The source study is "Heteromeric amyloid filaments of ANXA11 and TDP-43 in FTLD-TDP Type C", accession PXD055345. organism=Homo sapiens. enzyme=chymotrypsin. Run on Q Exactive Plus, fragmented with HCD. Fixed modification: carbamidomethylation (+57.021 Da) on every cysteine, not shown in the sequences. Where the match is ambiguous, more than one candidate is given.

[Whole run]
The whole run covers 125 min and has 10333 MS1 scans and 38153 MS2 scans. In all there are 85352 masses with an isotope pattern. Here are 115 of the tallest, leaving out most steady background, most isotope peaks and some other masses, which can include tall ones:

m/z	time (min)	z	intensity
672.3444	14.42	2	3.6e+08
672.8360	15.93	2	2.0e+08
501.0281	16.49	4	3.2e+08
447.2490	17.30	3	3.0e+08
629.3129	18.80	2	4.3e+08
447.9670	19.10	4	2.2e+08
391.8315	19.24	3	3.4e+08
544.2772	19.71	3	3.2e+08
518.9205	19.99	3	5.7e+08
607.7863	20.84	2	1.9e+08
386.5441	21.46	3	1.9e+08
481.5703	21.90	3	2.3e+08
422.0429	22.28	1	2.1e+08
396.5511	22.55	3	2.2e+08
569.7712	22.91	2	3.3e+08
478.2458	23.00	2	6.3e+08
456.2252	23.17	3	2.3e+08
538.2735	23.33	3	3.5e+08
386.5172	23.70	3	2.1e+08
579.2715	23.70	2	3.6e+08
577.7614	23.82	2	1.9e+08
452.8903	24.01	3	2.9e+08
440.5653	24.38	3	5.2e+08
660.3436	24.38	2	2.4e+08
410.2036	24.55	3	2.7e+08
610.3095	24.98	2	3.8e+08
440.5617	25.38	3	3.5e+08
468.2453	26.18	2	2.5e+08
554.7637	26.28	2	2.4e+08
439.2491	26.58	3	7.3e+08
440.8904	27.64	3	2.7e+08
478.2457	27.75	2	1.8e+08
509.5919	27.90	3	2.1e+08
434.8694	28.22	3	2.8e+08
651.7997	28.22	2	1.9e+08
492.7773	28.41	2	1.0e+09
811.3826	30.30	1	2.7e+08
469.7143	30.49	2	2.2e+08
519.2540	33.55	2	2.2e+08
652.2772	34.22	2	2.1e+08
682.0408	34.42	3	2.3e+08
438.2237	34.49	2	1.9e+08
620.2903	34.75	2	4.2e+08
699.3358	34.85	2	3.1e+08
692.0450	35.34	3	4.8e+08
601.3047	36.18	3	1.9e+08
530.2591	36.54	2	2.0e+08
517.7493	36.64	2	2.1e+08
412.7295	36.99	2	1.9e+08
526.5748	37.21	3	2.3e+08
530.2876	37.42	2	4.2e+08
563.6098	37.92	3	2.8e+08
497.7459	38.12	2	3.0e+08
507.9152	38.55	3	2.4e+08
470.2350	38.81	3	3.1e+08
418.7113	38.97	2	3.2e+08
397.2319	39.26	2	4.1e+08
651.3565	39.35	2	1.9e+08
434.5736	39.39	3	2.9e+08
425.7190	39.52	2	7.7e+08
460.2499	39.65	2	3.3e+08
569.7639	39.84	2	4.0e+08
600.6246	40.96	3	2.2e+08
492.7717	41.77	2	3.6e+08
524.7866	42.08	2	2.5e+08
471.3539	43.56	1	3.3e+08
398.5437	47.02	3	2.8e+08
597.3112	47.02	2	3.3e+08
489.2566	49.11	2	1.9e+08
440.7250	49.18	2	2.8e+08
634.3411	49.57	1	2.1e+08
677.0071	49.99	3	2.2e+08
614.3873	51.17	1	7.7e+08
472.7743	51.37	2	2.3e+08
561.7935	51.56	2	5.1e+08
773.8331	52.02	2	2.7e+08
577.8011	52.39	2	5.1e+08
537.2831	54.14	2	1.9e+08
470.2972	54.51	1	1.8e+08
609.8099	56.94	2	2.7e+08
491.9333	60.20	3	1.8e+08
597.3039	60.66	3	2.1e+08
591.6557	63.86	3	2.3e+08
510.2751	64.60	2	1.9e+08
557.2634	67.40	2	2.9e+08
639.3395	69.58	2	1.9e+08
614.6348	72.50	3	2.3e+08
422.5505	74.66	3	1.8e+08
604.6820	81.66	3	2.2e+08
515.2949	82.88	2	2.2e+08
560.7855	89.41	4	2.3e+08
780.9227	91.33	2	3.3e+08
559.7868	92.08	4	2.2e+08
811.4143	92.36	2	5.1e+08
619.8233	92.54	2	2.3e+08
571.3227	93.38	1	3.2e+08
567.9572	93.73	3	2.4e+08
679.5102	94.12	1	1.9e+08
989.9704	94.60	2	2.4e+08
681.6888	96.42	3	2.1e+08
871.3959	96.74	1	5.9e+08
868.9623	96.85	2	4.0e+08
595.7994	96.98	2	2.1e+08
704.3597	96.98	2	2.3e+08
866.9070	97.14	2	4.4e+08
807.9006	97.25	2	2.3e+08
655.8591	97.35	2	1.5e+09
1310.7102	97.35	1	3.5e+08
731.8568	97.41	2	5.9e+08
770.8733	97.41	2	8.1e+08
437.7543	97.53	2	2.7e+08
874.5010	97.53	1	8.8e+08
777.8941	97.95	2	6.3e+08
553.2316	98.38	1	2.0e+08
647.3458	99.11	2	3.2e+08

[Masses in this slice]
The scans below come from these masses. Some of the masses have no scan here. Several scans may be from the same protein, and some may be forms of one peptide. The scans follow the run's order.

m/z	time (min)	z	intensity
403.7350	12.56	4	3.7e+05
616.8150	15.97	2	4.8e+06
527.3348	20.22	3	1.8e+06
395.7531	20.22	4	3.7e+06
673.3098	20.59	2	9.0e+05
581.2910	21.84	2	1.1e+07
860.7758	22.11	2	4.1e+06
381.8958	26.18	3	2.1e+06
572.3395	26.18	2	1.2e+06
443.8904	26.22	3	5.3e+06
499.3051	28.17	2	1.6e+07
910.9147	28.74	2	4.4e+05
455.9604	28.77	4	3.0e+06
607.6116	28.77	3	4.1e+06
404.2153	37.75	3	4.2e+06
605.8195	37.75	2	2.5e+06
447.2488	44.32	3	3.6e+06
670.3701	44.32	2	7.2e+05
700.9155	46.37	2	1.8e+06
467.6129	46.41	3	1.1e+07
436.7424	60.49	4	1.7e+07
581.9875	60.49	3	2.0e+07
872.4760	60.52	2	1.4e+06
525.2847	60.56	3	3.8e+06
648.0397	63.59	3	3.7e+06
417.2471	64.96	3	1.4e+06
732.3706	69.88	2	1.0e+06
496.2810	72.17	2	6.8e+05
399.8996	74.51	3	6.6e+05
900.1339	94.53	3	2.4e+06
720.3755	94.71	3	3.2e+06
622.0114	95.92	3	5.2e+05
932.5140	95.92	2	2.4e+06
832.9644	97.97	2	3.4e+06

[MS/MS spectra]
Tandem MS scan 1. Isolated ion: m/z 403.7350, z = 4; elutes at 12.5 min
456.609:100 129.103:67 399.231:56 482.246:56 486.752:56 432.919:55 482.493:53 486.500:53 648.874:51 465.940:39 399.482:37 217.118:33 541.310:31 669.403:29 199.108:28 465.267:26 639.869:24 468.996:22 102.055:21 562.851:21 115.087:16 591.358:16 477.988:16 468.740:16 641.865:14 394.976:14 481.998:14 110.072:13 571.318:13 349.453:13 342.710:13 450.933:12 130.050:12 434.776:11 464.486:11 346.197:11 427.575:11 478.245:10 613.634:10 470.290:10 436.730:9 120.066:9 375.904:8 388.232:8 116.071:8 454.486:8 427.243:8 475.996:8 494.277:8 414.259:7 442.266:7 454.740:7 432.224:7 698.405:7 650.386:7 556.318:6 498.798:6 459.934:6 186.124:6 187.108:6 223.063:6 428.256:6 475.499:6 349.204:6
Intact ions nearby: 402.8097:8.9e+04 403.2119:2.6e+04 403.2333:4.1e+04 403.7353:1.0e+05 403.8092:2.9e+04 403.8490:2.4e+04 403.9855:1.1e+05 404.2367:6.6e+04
Best match: LARAEKKAAGKGDVPT
Reliability: 99%
Lower-ranked matches: n/a
Matched peaks:
m/z 120.066: y1
m/z 217.118: y2
m/z 541.310: b5
m/z 669.403: b6
m/z 434.776: b8++
m/z 470.290: b9++
m/z 498.798: b10++
m/z 562.851: b11++
m/z 591.358: b12++
m/z 648.874: b13++
m/z 432.919: b13+++
m/z 698.405: b14++
m/z 465.940: b14+++
m/z 102.055: y1-H2O
m/z 199.108: y2-H2O
m/z 639.869: b13-H2O++
m/z 399.231: p-H2O++++
m/z 399.482: p-NH3++++

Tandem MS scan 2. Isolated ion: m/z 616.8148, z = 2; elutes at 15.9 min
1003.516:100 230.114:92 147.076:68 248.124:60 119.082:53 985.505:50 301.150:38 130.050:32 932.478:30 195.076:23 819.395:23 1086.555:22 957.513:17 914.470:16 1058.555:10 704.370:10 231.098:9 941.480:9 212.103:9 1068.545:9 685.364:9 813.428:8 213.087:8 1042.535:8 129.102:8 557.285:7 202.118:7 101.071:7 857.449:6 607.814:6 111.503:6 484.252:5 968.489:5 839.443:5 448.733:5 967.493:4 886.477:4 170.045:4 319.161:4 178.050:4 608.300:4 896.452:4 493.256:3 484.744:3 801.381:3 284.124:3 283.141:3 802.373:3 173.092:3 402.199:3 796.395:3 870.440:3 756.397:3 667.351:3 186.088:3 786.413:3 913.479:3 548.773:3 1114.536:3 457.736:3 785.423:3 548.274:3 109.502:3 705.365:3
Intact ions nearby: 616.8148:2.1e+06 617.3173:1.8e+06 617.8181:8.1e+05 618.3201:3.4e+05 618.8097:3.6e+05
Best match: TQALDRQTATQ
Reliability: 99%
Lower-ranked matches: n/a
Matched peaks:
m/z 147.076: y1
m/z 248.124: y2
m/z 319.161: y3
m/z 704.370: y6
m/z 819.395: y7
m/z 932.478: y8
m/z 1003.516: y9
m/z 230.114: b2
m/z 301.150: b3
m/z 685.364: b6
m/z 813.428: b7
m/z 914.470: b8
m/z 457.736: b8++
m/z 985.505: b9
m/z 493.256: b9++
m/z 1086.555: b10
m/z 130.050: y1-NH3
m/z 231.098: y2-NH3
m/z 402.199: y4-H2O
m/z 801.381: y7-H2O
m/z 802.373: y7-NH3
m/z 557.285: y10-H2O++
m/z 212.103: b2-H2O
m/z 213.087: b2-NH3
m/z 283.141: b3-H2O
m/z 284.124: b3-NH3
m/z 667.351: b6-H2O
m/z 796.395: b7-NH3
m/z 896.452: b8-H2O
m/z 448.733: b8-H2O++
m/z 967.493: b9-H2O
m/z 484.252: b9-H2O++
m/z 484.744: b9-NH3++
m/z 1068.545: b10-H2O
m/z 202.118: a2
m/z 785.423: a7
m/z 886.477: a8
m/z 957.513: a9
m/z 1058.555: a10
m/z 607.814: p-H2O++
m/z 608.300: p-NH3++
m/z 173.092: internal TA
m/z 101.071: imm. Q
m/z 968.489: b9-H2O isotope

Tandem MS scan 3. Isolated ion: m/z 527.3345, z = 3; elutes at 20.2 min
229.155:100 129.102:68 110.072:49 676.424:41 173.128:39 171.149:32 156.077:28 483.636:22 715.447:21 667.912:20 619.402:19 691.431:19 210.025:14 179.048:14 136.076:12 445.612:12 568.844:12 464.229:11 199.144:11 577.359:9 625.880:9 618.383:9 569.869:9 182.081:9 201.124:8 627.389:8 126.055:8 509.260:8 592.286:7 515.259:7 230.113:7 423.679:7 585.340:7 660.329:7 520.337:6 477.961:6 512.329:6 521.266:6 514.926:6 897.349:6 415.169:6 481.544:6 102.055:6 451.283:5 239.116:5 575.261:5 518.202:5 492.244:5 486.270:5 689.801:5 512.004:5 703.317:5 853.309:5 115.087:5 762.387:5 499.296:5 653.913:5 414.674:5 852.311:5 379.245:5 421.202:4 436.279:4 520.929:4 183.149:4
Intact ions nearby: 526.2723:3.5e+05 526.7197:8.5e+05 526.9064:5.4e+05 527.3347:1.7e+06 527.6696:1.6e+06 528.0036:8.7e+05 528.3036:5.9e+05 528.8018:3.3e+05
Best match: VVKKQEAKKVVNPL
Reliability: 99%
Lower-ranked matches: n/a
Matched peaks:
m/z 229.155: y2
m/z 691.431: y12++
m/z 199.144: b2
m/z 520.337: b9++
m/z 569.869: b10++
m/z 619.402: b11++
m/z 676.424: b12++
m/z 618.383: y11-H2O++
m/z 667.912: b12-NH3++
m/z 171.149: a2
m/z 102.055: imm. E

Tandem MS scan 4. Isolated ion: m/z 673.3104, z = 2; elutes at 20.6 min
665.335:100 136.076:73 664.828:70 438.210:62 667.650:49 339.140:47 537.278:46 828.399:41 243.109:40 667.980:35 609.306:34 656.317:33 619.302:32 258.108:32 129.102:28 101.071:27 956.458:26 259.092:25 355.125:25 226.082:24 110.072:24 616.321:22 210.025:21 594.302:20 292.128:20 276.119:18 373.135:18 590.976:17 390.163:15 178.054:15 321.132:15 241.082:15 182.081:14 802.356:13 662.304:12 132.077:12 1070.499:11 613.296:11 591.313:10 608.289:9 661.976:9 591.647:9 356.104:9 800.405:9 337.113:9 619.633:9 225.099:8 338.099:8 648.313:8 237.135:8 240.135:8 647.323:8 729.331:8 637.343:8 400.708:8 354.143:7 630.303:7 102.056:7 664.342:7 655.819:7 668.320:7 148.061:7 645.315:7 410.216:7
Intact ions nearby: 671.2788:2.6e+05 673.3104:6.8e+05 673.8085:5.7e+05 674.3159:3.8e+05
Best match: NSHVVGAYQNQE
Reliability: 99%
Lower-ranked matches: n/a
Matched peaks:
m/z 148.061: y1
m/z 276.119: y2
m/z 390.163: y3
m/z 339.140: b3
m/z 438.210: b4
m/z 537.278: b5
m/z 594.302: b6
m/z 665.335: b7
m/z 828.399: b8
m/z 956.458: b9
m/z 1070.499: b10
m/z 258.108: y2-H2O
m/z 259.092: y2-NH3
m/z 373.135: y3-NH3
m/z 321.132: b3-H2O
m/z 647.323: b7-H2O
m/z 648.313: b7-NH3
m/z 410.216: a4
m/z 637.343: a7
m/z 800.405: a8
m/z 225.099: internal SH
m/z 237.135: internal HV
m/z 243.109: internal QN
m/z 292.128: internal YQ
m/z 101.071: imm. Q
m/z 102.056: imm. E
m/z 110.072: imm. H
m/z 136.076: imm. Y

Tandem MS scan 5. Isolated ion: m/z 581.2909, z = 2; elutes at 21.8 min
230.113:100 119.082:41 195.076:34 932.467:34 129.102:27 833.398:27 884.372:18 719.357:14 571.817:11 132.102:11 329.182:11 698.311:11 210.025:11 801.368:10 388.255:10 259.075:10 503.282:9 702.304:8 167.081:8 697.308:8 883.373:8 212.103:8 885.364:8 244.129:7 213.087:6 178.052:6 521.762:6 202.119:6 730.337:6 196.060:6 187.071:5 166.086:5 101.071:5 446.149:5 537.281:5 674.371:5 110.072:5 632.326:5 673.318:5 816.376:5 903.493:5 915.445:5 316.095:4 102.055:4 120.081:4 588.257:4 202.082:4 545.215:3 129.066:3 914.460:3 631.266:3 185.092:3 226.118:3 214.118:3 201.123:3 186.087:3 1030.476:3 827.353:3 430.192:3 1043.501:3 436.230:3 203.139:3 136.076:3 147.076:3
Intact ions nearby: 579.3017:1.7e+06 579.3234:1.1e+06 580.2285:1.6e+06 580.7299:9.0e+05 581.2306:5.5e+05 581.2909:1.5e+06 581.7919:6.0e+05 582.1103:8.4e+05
Best match: TQVNSEDKGAL
Reliability: 99%
Lower-ranked matches: n/a
Matched peaks:
m/z 132.102: y1
m/z 203.139: y2
m/z 388.255: y4
m/z 503.282: y5
m/z 632.326: y6
m/z 719.357: y7
m/z 833.398: y8
m/z 932.467: y9
m/z 230.113: b2
m/z 329.182: b3
m/z 1030.476: b10
m/z 816.376: y8-NH3
m/z 914.460: y9-H2O
m/z 915.445: y9-NH3
m/z 1043.501: y10-NH3
m/z 521.762: y10-H2O++
m/z 212.103: b2-H2O
m/z 213.087: b2-NH3
m/z 202.119: a2
m/z 129.066: internal GA
m/z 202.082: internal NS
m/z 214.118: internal VN
m/z 244.129: internal DK
m/z 430.192: internal VNSE
m/z 446.149: internal NSED
m/z 101.071: imm. Q
m/z 102.055: imm. E
Another precursor seems to contribute: EM[Oxidation]GECTRGGF, charge 2, m/z 580.23; its peaks: y1 166.086, y4 436.230, y5 537.281, y6 697.308, y8 883.373

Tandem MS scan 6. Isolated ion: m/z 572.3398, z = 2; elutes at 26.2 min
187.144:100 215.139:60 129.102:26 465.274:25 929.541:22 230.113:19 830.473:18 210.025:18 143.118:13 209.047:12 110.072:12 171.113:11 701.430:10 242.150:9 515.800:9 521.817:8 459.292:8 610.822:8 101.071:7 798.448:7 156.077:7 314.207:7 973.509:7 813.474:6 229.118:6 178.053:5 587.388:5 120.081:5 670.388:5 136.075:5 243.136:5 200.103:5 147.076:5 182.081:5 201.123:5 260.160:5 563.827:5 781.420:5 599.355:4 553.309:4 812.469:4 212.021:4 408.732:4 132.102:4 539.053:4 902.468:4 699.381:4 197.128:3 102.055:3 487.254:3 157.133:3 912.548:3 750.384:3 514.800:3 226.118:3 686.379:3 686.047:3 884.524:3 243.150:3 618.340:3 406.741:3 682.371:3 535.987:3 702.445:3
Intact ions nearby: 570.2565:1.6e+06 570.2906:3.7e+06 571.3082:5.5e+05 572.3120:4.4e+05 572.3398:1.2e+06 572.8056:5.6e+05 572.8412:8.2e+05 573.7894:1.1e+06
Best match: TLVENKKAQL
Reliability: 99%
Lower-ranked matches: n/a
Matched peaks:
m/z 132.102: y1
m/z 260.160: y2
m/z 459.292: y4
m/z 587.388: y5
m/z 701.430: y6
m/z 830.473: y7
m/z 929.541: y8
m/z 465.274: y8++
m/z 521.817: y9++
m/z 215.139: b2
m/z 314.207: b3
m/z 884.524: b8
m/z 242.150: y2-H2O
m/z 243.136: y2-NH3
m/z 812.469: y7-H2O
m/z 197.128: b2-H2O
m/z 187.144: a2
m/z 563.827: p-NH3++
m/z 200.103: internal AQ
m/z 201.123: internal VE-CO
m/z 229.118: internal VE
m/z 101.071: imm. Q
m/z 102.055: imm. E

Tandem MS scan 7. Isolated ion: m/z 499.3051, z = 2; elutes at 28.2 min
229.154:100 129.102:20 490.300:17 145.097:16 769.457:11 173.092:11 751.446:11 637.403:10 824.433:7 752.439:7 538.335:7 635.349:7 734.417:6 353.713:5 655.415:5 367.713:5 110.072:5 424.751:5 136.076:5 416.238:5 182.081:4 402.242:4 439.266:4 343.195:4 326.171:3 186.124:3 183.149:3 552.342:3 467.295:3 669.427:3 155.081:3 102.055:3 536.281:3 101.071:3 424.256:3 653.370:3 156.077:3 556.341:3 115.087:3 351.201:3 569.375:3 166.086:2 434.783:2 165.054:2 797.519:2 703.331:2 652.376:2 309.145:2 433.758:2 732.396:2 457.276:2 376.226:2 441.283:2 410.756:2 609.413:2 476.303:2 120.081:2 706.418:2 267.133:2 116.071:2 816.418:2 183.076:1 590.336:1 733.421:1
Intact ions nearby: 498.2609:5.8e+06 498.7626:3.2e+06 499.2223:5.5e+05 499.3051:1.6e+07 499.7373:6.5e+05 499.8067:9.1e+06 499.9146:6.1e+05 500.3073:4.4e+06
Best match: EAKKVVNPL
Reliability: 99%
Lower-ranked matches: n/a
Matched peaks:
m/z 229.154: y2
m/z 343.195: y3
m/z 669.427: y6
m/z 797.519: y7
m/z 434.783: y8++
m/z 457.276: b4
m/z 556.341: b5
m/z 655.415: b6
m/z 769.457: b7
m/z 433.758: b8++
m/z 326.171: y3-NH3
m/z 424.256: y4-H2O
m/z 183.076: b2-H2O
m/z 439.266: b4-H2O
m/z 538.335: b5-H2O
m/z 637.403: b6-H2O
m/z 751.446: b7-H2O
m/z 752.439: b7-NH3
m/z 376.226: b7-H2O++
m/z 424.751: b8-H2O++
m/z 102.055: a1
m/z 173.092: a2
m/z 490.300: p-H2O++
m/z 441.283: internal KVVN

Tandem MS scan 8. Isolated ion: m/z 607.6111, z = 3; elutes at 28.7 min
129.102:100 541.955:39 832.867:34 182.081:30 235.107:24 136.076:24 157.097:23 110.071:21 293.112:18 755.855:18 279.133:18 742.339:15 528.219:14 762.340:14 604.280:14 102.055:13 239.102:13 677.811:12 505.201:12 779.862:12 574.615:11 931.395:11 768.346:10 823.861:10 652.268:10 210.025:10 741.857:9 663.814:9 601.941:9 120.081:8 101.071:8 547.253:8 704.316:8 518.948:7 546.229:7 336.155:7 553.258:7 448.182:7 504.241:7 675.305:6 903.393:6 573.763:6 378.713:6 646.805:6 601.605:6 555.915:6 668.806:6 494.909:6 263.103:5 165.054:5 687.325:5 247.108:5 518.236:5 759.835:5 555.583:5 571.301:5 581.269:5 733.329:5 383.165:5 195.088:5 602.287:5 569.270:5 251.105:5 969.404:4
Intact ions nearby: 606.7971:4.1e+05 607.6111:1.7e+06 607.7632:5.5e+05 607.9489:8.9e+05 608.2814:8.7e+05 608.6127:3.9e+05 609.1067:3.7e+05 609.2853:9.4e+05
Best match: GVEQDRMDKSAVGHEY
Reliability: 99%
Lower-ranked matches: n/a
Matched peaks:
m/z 182.081: y1
m/z 448.182: y3
m/z 505.201: y4
m/z 675.305: y6
m/z 762.340: y7
m/z 646.805: y11++
m/z 704.316: y12++
m/z 768.346: y13++
m/z 832.867: y14++
m/z 555.583: y14+++
m/z 157.097: b2
m/z 931.395: b8
m/z 573.763: b10++
m/z 687.325: b13++
m/z 755.855: b14++
m/z 293.112: y2-H2O
m/z 759.835: y13-NH3++
m/z 823.861: y14-H2O++
m/z 129.102: a2
m/z 903.393: a8
m/z 601.605: p-H2O+++
m/z 601.941: p-NH3+++
m/z 195.088: internal GH
m/z 101.071: imm. Q
m/z 102.055: imm. E
m/z 110.071: imm. H
m/z 136.076: imm. Y
m/z 555.915: y14+++ isotope

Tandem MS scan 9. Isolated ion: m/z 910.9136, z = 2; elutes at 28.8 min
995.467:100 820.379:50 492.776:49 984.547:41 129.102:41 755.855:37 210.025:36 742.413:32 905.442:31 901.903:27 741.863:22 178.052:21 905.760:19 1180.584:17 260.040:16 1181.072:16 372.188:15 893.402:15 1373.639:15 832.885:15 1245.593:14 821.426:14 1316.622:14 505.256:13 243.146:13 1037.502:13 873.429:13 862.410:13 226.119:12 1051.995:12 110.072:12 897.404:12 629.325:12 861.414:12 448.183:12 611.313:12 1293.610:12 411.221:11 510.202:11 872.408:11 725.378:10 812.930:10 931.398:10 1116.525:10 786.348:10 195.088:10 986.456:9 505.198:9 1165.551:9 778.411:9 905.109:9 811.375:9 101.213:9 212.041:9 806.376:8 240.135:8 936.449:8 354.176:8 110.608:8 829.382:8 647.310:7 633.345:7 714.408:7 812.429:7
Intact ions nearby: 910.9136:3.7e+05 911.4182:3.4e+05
Same neutral mass as scan 8, in a different charge state and at about the same time. Shared peaks include scan 8's b8, b14++, y3, y4 and y14++.
Best match: GVEQDRMDKSAVGHEY
Reliability: 90%
Lower-ranked matches: n/a
Matched peaks:
m/z 448.183: y3
m/z 505.198: y4
m/z 832.885: y14++
m/z 931.398: b8
m/z 1316.622: b12
m/z 1373.639: b13
m/z 755.855: b14++
m/z 820.379: b15++
m/z 811.375: b15-H2O++
m/z 129.102: a2
m/z 901.903: p-H2O++
m/z 110.072: imm. H
Another precursor seems to contribute: NKEKEIPVEGGQEQQTDSTKGRCL, charge 3, m/z 911.11; its peaks: b2 243.146, b3 372.188, y4 505.256, b5 629.325, y5 633.345, b6 742.413, y7 821.426, y8 936.449, y9 1037.502

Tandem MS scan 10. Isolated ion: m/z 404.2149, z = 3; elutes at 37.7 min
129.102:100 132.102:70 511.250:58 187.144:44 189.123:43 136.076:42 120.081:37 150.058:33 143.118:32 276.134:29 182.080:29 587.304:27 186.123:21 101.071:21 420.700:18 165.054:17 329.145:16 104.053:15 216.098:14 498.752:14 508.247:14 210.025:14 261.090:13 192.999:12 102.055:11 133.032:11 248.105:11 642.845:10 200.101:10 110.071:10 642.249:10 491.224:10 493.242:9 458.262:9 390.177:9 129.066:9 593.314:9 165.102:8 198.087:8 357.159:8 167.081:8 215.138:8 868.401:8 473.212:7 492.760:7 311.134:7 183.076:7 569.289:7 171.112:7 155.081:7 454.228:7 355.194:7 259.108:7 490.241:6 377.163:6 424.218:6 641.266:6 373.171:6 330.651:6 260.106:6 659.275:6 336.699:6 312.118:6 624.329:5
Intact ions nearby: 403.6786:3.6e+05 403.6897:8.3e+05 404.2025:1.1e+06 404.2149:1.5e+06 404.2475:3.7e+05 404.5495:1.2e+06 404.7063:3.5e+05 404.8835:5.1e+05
Best match: TLKDEIGKGSY
Reliability: 99%
Lower-ranked matches: n/a
Matched peaks:
m/z 182.080: y1
m/z 454.228: y4
m/z 511.250: y5
m/z 624.329: y6
m/z 868.401: y8
m/z 498.752: y9++
m/z 215.138: b2
m/z 458.262: b4
m/z 587.304: b5
m/z 493.242: y5-H2O
m/z 490.241: y9-NH3++
m/z 569.289: b5-H2O
m/z 187.144: a2
m/z 373.171: internal KDE
m/z 102.055: imm. E
m/z 136.076: imm. Y

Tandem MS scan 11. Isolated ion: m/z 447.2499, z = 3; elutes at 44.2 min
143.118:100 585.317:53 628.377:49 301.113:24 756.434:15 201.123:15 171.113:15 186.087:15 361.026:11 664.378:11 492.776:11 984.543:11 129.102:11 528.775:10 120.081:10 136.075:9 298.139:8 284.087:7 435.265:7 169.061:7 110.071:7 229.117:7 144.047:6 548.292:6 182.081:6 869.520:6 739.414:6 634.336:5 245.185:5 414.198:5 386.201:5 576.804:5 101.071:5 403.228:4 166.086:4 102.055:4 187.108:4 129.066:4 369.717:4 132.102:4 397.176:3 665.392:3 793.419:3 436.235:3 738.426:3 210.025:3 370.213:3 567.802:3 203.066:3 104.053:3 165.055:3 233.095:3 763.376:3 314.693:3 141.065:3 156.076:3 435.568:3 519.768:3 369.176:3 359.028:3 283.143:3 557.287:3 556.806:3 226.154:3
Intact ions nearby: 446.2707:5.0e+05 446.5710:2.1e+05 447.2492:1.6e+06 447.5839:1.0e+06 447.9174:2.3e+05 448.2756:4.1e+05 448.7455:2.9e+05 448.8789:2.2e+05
Best match: GIGQDIQPKRDL
Reliability: 99%
Lower-ranked matches: n/a
Matched peaks:
m/z 132.102: y1
m/z 403.228: y3
m/z 628.377: y5
m/z 314.693: y5++
m/z 756.434: y6
m/z 869.520: y7
m/z 435.265: y7++
m/z 984.543: y8
m/z 492.776: y8++
m/z 556.806: y9++
m/z 585.317: y10++
m/z 171.113: b2
m/z 229.117: y2-H2O
m/z 386.201: y3-NH3
m/z 738.426: y6-H2O
m/z 739.414: y6-NH3
m/z 369.717: y6-H2O++
m/z 548.292: y9-NH3++
m/z 576.804: y10-NH3++
m/z 143.118: a2
m/z 186.087: internal GQ
m/z 226.154: internal PK
m/z 301.113: internal GQD
m/z 414.198: internal IGQD
m/z 101.071: imm. Q

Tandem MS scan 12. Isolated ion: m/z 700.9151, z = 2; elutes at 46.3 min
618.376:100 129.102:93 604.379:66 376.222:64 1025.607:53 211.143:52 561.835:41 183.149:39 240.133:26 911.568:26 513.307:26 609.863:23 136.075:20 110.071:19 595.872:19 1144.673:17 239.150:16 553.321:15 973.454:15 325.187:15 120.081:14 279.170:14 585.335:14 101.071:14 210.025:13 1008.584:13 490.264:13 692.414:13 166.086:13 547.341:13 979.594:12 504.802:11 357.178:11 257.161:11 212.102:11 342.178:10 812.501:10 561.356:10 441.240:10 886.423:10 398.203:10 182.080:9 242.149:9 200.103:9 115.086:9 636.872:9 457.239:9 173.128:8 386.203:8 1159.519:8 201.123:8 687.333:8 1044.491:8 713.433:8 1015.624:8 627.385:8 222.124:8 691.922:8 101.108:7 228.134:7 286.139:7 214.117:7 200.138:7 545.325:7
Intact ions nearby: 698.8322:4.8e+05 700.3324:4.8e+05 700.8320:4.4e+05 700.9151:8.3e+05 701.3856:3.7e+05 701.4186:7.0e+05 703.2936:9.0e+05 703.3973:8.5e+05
Best match: KQEAKKVVNPLF
Reliability: 99%
Lower-ranked matches: n/a
Matched peaks:
m/z 166.086: y1
m/z 279.170: y2
m/z 376.222: y3
m/z 490.264: y4
m/z 1015.624: y9
m/z 1144.673: y10
m/z 636.872: y11++
m/z 257.161: b2
m/z 386.203: b3
m/z 457.239: b4
m/z 585.335: b5
m/z 713.433: b6
m/z 812.501: b7
m/z 911.568: b8
m/z 1025.607: b9
m/z 513.307: b9++
m/z 561.835: b10++
m/z 618.376: b11++
m/z 239.150: b2-H2O
m/z 240.133: b2-NH3
m/z 1008.584: b9-NH3
m/z 504.802: b9-NH3++
m/z 553.321: b10-NH3++
m/z 609.863: b11-NH3++
m/z 101.108: a1
m/z 183.149: internal PL-CO
m/z 200.138: internal AK
m/z 211.143: internal PL
m/z 212.102: internal NP
m/z 214.117: internal VN
m/z 325.187: internal NPL
m/z 101.071: imm. Q
m/z 120.081: imm. F

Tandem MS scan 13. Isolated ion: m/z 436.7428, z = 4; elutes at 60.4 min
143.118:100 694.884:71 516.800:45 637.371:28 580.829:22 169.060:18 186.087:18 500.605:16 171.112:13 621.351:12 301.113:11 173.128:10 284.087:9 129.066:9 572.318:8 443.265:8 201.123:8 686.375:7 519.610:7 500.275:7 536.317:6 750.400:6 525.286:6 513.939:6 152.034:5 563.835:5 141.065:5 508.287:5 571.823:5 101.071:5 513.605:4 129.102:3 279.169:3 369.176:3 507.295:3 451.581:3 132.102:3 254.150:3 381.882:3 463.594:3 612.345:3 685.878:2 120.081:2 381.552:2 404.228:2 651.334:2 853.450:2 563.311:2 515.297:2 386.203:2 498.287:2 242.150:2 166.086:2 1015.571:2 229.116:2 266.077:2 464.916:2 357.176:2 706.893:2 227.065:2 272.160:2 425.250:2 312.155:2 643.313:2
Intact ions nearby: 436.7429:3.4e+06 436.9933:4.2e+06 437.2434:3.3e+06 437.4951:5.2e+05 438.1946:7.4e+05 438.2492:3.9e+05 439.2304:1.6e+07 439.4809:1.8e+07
Against scan 11, this peptide measures about 404.21 Da heavier. Recurring here: scan 11's b2. Shifted by that mass, divided by the ion's charge: that scan's y1 to 536.317 (y4 here), y5++ to 516.800 (y8++ here), y7++ to 637.371 (y10++ here), y8++ to 694.884 (y11++ here).
Best match: GIGQDIQPKRDLTRF
Reliability: 99%
Lower-ranked matches: n/a
Matched peaks:
m/z 166.086: y1
m/z 536.317: y4
m/z 404.228: y6++
m/z 516.800: y8++
m/z 580.829: y9++
m/z 637.371: y10++
m/z 425.250: y10+++
m/z 694.884: y11++
m/z 463.594: y11+++
m/z 525.286: y13+++
m/z 171.112: b2
m/z 1015.571: y8-NH3
m/z 508.287: y8-NH3++
m/z 571.823: y9-H2O++
m/z 572.318: y9-NH3++
m/z 685.878: y11-H2O++
m/z 686.375: y11-NH3++
m/z 750.400: y12-NH3++
m/z 143.118: a2
m/z 186.087: internal GQ
m/z 201.123: internal DI-CO
m/z 229.116: internal DI
m/z 242.150: internal IQ
m/z 301.113: internal GQD
m/z 357.176: internal QDI
m/z 101.071: imm. Q
m/z 120.081: imm. F

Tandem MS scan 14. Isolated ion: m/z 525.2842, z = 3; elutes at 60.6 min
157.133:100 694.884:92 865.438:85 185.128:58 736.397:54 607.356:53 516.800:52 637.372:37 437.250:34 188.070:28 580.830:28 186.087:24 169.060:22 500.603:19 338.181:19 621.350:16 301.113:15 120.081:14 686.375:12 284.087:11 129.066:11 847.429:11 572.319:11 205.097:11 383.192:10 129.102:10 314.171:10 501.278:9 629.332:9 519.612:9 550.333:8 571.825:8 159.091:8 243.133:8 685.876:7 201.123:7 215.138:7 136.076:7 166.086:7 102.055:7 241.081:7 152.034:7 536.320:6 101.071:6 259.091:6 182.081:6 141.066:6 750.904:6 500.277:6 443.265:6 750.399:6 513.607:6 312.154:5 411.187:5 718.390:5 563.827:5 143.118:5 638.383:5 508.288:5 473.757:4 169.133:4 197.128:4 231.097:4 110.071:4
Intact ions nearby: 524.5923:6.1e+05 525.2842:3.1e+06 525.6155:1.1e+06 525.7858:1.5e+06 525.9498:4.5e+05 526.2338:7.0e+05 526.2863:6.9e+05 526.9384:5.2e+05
Relative to scan 13, this peptide measures about 170.11 Da lighter. Shared peaks include that scan's y1, y4, y8++, y9++, y10++ and y11++.
Best match: GQDIQPKRDLTRF
Reliability: 99%
Lower-ranked matches: n/a
Matched peaks:
m/z 166.086: y1
m/z 536.320: y4
m/z 516.800: y8++
m/z 580.830: y9++
m/z 637.372: y10++
m/z 694.884: y11++
m/z 186.087: b2
m/z 301.113: b3
m/z 508.288: y8-NH3++
m/z 571.825: y9-H2O++
m/z 572.319: y9-NH3++
m/z 685.876: y11-H2O++
m/z 686.375: y11-NH3++
m/z 750.399: y12-NH3++
m/z 169.060: b2-NH3
m/z 284.087: b3-NH3
m/z 519.612: p-NH3+++
m/z 101.071: imm. Q
m/z 120.081: imm. F
m/z 750.904: y12-NH3++ isotope

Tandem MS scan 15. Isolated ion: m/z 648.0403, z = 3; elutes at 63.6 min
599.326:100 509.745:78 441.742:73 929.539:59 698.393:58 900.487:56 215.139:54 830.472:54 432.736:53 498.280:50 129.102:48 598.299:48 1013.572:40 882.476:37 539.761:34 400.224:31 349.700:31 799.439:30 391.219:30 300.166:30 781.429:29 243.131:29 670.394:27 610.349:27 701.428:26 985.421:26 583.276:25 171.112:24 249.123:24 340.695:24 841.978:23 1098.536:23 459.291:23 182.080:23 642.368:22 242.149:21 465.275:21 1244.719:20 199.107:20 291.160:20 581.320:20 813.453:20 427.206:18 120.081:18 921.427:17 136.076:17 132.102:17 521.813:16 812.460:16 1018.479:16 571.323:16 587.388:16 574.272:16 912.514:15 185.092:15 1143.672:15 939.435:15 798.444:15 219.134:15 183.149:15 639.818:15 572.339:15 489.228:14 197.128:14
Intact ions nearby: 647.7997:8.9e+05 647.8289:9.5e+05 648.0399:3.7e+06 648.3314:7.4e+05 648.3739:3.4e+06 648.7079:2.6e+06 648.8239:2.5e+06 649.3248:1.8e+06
Compared with scan 6, this peptide measures about 798.43 Da heavier. Shared peaks include that scan's y1, y4, y5, y6, y7, y8, y8++ and y9++. Shifted by that mass: that scan's b2 to 1013.572 (b10 here).
Best match: RAGVNTVTTLVENKKAQL
Reliability: 99%
Lower-ranked matches: n/a
Matched peaks:
m/z 132.102: y1
m/z 459.291: y4
m/z 587.388: y5
m/z 701.428: y6
m/z 830.472: y7
m/z 929.539: y8
m/z 465.275: y8++
m/z 521.813: y9++
m/z 1143.672: y10
m/z 572.339: y10++
m/z 1244.719: y11
m/z 498.280: b5
m/z 599.326: b6
m/z 300.166: b6++
m/z 698.393: b7
m/z 349.700: b7++
m/z 799.439: b8
m/z 400.224: b8++
m/z 900.487: b9
m/z 1013.572: b10
m/z 841.978: b16++
m/z 242.149: y2-H2O
m/z 243.131: y2-NH3
m/z 812.460: y7-H2O
m/z 813.453: y7-NH3
m/z 912.514: y8-NH3
m/z 291.160: b6-H2O++
m/z 340.695: b7-H2O++
m/z 781.429: b8-H2O
m/z 391.219: b8-H2O++
m/z 882.476: b9-H2O
m/z 441.742: b9-H2O++
m/z 670.394: a7
m/z 642.368: p-NH3+++
m/z 197.128: internal TL-H2O
m/z 215.139: internal TL

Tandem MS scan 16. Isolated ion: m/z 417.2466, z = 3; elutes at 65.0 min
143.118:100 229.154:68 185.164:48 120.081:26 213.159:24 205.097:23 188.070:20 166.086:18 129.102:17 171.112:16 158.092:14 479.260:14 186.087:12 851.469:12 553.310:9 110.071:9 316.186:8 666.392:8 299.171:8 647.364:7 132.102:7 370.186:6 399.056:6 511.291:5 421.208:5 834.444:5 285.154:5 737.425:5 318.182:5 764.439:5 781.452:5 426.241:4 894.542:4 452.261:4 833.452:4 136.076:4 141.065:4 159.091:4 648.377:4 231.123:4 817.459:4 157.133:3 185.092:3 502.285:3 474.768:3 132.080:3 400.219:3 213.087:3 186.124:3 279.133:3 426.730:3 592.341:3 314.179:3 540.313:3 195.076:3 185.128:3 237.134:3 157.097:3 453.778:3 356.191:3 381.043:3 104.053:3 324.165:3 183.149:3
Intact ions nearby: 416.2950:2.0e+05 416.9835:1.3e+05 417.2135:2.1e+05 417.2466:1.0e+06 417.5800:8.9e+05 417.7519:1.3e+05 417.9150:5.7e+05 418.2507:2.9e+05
Best match: GLNALTKHVSPL
Reliability: 99%
Lower-ranked matches: n/a
Matched peaks:
m/z 132.102: y1
m/z 229.154: y2
m/z 316.186: y3
m/z 781.452: y7
m/z 894.542: y8
m/z 540.313: y10++
m/z 171.112: b2
m/z 285.154: b3
m/z 356.191: b4
m/z 511.291: b10++
m/z 817.459: b8-H2O
m/z 502.285: b10-H2O++
m/z 143.118: a2
m/z 299.171: internal LNA
m/z 324.165: internal HVS
m/z 400.219: internal NALT
m/z 452.261: internal KHVS
m/z 110.071: imm. H

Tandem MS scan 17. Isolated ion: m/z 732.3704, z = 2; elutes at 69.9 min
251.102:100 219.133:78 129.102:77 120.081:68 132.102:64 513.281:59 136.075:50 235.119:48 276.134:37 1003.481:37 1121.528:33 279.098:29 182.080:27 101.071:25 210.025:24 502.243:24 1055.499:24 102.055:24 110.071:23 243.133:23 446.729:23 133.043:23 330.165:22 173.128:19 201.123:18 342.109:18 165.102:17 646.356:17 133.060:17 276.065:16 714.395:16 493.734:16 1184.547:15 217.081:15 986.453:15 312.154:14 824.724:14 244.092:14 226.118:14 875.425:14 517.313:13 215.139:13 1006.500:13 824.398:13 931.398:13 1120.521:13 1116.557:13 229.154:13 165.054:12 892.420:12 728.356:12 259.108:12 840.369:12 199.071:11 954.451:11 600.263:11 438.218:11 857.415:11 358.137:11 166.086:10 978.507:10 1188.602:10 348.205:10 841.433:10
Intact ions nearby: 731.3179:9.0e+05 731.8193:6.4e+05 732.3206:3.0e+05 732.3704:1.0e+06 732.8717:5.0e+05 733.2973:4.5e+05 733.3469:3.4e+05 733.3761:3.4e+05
Best match: FQKLENDQIESL
Reliability: 99%
Lower-ranked matches: n/a
Matched peaks:
m/z 132.102: y1
m/z 219.133: y2
m/z 1188.602: y10
m/z 276.134: b2
m/z 517.313: b4
m/z 646.356: b5
m/z 875.425: b7
m/z 438.218: b7++
m/z 1003.481: b8
m/z 502.243: b8++
m/z 1116.557: b9
m/z 201.123: y2-H2O
m/z 330.165: y3-H2O
m/z 259.108: b2-NH3
m/z 857.415: b7-H2O
m/z 986.453: b8-NH3
m/z 493.734: b8-NH3++
m/z 358.137: internal NDQ
m/z 101.071: imm. Q
m/z 102.055: imm. E
m/z 120.081: imm. F

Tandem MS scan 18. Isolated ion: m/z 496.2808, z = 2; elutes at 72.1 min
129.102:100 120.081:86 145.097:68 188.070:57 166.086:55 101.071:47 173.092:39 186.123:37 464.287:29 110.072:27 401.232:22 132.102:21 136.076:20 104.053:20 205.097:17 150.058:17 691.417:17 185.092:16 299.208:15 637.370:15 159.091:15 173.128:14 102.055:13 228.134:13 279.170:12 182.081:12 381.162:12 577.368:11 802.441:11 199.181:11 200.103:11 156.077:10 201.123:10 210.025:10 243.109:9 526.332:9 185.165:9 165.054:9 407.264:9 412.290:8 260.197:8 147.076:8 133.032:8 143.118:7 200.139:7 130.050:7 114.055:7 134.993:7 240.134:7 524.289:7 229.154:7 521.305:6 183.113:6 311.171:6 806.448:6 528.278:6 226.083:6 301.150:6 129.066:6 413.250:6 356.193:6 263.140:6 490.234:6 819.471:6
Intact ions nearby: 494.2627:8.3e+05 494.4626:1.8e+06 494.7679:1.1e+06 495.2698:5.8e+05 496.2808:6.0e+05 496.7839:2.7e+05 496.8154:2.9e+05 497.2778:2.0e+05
Best match: TAQNLGKLF
Reliability: 99%
Lower-ranked matches: n/a
Matched peaks:
m/z 166.086: y1
m/z 279.170: y2
m/z 407.264: y3
m/z 464.287: y4
m/z 577.368: y5
m/z 691.417: y6
m/z 819.471: y7
m/z 173.092: b2
m/z 301.150: b3
m/z 528.278: b5
m/z 802.441: y7-NH3
m/z 145.097: a2
m/z 299.208: internal LGK
m/z 356.193: internal QNL
m/z 412.290: internal LGKL
m/z 413.250: internal NLGK
m/z 101.071: imm. Q
m/z 120.081: imm. F

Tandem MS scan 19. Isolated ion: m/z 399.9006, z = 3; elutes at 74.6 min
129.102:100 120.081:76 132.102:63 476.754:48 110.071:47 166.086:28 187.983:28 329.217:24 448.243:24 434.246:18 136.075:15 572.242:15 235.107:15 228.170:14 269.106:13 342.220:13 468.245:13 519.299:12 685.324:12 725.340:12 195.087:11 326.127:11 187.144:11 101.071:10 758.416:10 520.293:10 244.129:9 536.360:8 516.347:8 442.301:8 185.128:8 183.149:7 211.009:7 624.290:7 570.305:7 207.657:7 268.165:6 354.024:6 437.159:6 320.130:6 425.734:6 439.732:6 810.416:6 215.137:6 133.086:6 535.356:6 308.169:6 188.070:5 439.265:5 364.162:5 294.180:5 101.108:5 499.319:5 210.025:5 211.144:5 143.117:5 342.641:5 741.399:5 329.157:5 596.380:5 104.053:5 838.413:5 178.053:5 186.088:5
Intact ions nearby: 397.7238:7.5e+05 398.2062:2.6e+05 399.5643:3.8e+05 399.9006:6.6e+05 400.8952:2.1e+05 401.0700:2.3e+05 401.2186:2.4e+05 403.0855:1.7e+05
Best match: KVTLGQMHGLL picked at isotope +1
Reliability: 99%
Lower-ranked matches: n/a
Matched peaks:
m/z 132.102: y1
m/z 439.265: y4
m/z 570.305: y5
m/z 228.170: b2
m/z 329.217: b3
m/z 442.301: b4
m/z 499.319: b5
m/z 758.416: b7
m/z 448.243: b8++
m/z 476.754: b9++
m/z 211.144: b2-NH3
m/z 741.399: b7-NH3
m/z 439.732: b8-NH3++
m/z 468.245: b9-NH3++
m/z 101.108: a1
m/z 308.169: internal HGL
m/z 326.127: internal MHG
m/z 101.071: imm. Q
m/z 104.053: imm. M
m/z 110.071: imm. H

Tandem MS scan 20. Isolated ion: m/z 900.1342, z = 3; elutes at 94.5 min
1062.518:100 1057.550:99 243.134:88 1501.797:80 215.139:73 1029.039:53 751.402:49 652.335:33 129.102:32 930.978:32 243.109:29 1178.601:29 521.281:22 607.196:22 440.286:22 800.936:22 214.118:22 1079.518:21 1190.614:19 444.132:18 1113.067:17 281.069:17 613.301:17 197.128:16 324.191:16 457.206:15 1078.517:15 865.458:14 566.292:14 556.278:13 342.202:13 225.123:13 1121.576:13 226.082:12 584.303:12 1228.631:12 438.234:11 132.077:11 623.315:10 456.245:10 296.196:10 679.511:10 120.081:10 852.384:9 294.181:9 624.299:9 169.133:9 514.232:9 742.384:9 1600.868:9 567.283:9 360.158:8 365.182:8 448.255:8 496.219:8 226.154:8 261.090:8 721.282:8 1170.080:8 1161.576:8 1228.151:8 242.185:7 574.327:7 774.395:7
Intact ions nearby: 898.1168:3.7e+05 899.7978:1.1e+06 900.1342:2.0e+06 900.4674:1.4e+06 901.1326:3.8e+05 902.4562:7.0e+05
Best match: ELVNQGPVMEVPTLKPLSEDQARF picked at isotope +1
Reliability: 99%
Lower-ranked matches: n/a
Matched peaks:
m/z 521.281: y4
m/z 852.384: y7
m/z 1062.518: y9
m/z 1190.614: y10
m/z 1501.797: y13
m/z 751.402: y13++
m/z 1600.868: y14
m/z 800.936: y14++
m/z 865.458: y15++
m/z 930.978: y16++
m/z 1029.039: y18++
m/z 1057.550: y19++
m/z 1121.576: y20++
m/z 1178.601: y21++
m/z 243.134: b2
m/z 342.202: b3
m/z 456.245: b4
m/z 584.303: b5
m/z 1113.067: y20-NH3++
m/z 1170.080: y21-NH3++
m/z 225.123: b2-H2O
m/z 324.191: b3-H2O
m/z 438.234: b4-H2O
m/z 566.292: b5-H2O
m/z 623.315: b6-H2O
m/z 624.299: b6-NH3
m/z 1079.518: b10-H2O
m/z 215.139: a2
m/z 169.133: internal PV-CO
m/z 197.128: internal PV
m/z 214.118: internal VN
m/z 226.154: internal KP
m/z 242.185: internal LK
m/z 243.109: internal NQ
m/z 261.090: internal ME
m/z 360.158: internal VME
m/z 440.286: internal PTLK
m/z 556.278: internal PVMEV
m/z 120.081: imm. F

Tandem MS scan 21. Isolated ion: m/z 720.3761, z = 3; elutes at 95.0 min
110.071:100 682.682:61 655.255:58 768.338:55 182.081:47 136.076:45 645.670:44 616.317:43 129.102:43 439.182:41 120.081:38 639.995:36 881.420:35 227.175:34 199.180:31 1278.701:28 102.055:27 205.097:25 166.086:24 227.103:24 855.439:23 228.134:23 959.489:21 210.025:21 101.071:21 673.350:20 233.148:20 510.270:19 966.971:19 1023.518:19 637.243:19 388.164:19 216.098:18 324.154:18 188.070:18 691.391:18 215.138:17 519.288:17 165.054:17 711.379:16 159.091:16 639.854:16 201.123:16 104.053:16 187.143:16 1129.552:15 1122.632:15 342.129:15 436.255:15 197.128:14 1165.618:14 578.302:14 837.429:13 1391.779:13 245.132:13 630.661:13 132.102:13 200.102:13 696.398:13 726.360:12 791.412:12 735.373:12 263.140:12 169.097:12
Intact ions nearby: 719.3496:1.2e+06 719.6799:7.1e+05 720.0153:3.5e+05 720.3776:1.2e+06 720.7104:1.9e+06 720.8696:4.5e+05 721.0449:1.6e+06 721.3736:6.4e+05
Best match: unassigned

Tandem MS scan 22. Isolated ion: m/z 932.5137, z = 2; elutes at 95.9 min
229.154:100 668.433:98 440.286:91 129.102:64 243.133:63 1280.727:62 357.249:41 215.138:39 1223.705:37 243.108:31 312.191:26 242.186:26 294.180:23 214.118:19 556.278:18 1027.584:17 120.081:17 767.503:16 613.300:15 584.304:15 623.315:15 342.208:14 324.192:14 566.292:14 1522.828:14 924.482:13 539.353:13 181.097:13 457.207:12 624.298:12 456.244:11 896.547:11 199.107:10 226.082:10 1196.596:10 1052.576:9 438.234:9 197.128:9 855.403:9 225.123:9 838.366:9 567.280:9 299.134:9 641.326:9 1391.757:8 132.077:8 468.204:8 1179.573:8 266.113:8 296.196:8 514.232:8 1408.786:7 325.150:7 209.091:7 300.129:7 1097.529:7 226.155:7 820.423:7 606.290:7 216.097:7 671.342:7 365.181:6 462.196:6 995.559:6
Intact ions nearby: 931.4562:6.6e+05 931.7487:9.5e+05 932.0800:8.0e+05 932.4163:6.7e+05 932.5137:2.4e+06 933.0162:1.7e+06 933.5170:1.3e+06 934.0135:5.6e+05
Best match: ELVNQGPVMEVPTLKPL
Reliability: 99%
Lower-ranked matches: n/a
Matched peaks:
m/z 229.154: y2
m/z 357.249: y3
m/z 668.433: y6
m/z 767.503: y7
m/z 896.547: y8
m/z 1027.584: y9
m/z 1223.705: y11
m/z 1280.727: y12
m/z 1408.786: y13
m/z 1522.828: y14
m/z 243.133: b2
m/z 456.244: b4
m/z 584.304: b5
m/z 641.326: b6
m/z 1097.529: b10
m/z 1196.596: b11
m/z 1391.757: y13-NH3
m/z 225.123: b2-H2O
m/z 324.192: b3-H2O
m/z 438.234: b4-H2O
m/z 566.292: b5-H2O
m/z 567.280: b5-NH3
m/z 623.315: b6-H2O
m/z 624.298: b6-NH3
m/z 820.423: b8-NH3
m/z 1179.573: b11-NH3
m/z 215.138: a2
m/z 181.097: internal PT-H2O
m/z 197.128: internal PV
m/z 199.107: internal PT
m/z 214.118: internal VN
m/z 226.155: internal KP
m/z 242.186: internal LK
m/z 243.108: internal NQ
m/z 294.180: internal PTL-H2O
m/z 300.129: internal NQG
m/z 312.191: internal PTL
m/z 440.286: internal PTLK
m/z 556.278: internal PVMEV

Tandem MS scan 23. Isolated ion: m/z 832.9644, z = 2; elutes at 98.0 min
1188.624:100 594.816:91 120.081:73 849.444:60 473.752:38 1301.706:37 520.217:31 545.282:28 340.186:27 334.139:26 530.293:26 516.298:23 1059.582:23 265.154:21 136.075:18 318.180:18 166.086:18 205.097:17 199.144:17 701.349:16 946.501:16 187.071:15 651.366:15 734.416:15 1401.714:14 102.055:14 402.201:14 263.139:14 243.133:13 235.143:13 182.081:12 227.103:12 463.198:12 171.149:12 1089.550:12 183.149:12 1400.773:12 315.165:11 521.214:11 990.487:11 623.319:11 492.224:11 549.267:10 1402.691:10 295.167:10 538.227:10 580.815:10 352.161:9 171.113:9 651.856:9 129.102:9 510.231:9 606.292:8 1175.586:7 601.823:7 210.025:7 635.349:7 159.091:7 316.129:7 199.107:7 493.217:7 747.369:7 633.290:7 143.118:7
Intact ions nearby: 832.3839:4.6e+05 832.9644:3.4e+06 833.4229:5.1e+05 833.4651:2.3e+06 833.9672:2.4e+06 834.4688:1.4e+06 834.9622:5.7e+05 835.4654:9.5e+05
Best match: VVIAHDVDPIELVVF
Reliability: 99%
Lower-ranked matches: n/a
Matched peaks:
m/z 166.086: y1
m/z 265.154: y2
m/z 199.144: b2
m/z 635.349: b6
m/z 734.416: b7
m/z 849.444: b8
m/z 946.501: b9
m/z 473.752: b9++
m/z 1059.582: b10
m/z 530.293: b10++
m/z 1188.624: b11
m/z 594.816: b11++
m/z 1301.706: b12
m/z 1400.773: b13
m/z 171.149: a2
m/z 243.133: internal IE
m/z 340.186: internal PIE
m/z 352.161: internal HDV
m/z 102.055: imm. E
m/z 120.081: imm. F

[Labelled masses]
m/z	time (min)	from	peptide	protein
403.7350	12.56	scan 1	LARAEKKAAGKGDVPT	RPL7A
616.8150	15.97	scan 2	TQALDRQTATQ	RPL7A
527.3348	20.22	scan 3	VVKKQEAKKVVNPL	RPL7A
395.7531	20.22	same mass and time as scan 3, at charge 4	VVKKQEAKKVVNPL	RPL7A
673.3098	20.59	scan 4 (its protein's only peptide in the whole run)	NSHVVGAYQNQE	PDP1 (rests on one peptide)
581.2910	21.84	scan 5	TQVNSEDKGAL	RPL7A
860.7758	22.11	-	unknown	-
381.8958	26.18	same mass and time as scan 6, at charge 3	TLVENKKAQL	RPL7A
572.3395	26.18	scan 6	TLVENKKAQL	RPL7A
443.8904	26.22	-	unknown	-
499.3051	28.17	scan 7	EAKKVVNPL	RPL7A
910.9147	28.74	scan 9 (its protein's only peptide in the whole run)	GVEQDRMDKSAVGHEY	CTTN (rests on one peptide)
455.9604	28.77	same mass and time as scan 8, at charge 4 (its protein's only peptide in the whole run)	GVEQDRMDKSAVGHEY	CTTN (rests on one peptide)
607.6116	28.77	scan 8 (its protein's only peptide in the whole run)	GVEQDRMDKSAVGHEY	CTTN (rests on one peptide)
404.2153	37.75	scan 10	TLKDEIGKGSY	CAMKK2
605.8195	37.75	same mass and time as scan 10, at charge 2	TLKDEIGKGSY	CAMKK2
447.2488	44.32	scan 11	GIGQDIQPKRDL	RPL7A
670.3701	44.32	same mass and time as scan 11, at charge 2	GIGQDIQPKRDL	RPL7A
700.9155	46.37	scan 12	KQEAKKVVNPLF	RPL7A
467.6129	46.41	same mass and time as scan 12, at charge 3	KQEAKKVVNPLF	RPL7A
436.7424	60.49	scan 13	GIGQDIQPKRDLTRF	RPL7A
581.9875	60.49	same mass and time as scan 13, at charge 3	GIGQDIQPKRDLTRF	RPL7A
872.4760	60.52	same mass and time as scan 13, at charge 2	GIGQDIQPKRDLTRF	RPL7A
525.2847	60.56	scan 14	GQDIQPKRDLTRF	RPL7A
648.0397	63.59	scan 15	RAGVNTVTTLVENKKAQL	RPL7A
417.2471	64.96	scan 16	GLNALTKHVSPL	SFXN1
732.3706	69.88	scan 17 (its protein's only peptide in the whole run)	FQKLENDQIESL	MARS1 (rests on one peptide)
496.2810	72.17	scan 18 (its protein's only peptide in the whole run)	TAQNLGKLF	EIF3H (rests on one peptide)
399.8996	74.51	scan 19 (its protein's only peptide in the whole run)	KVTLGQMHGLL picked at isotope +1	PDP1 (rests on one peptide)
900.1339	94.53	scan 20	ELVNQGPVMEVPTLKPLSEDQARF picked at isotope +1	CAMKK2
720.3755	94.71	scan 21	unknown	-
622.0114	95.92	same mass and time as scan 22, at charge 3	ELVNQGPVMEVPTLKPL	CAMKK2
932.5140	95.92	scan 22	ELVNQGPVMEVPTLKPL	CAMKK2
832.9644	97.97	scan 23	VVIAHDVDPIELVVF	RPL7A

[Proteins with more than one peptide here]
- Scans 1, 2, 3, 5, 6, 7, 11, 12, 13, 14, 15 and 23: 12 peptides of Large ribosomal subunit protein eL8 (RPL7A, P62424). These scans cover residues 18-32, 40-54, 84-94, 115-130, 137-169 and 205-215 of its 266 residues.
- Scans 4 and 19: 2 peptides of [Pyruvate dehydrogenase [acetyl-transferring]]-phosphatase 1, mitochondrial (PDP1, Q9P0J1). These scans cover residues 452-462 and 526-537 of its 537 residues.
- Scans 10, 20 and 22: 3 peptides of Calcium/calmodulin-dependent protein kinase kinase 2 (CAMKK2, Q96RR4). These scans cover residues 166-176 and 268-291 of its 588 residues.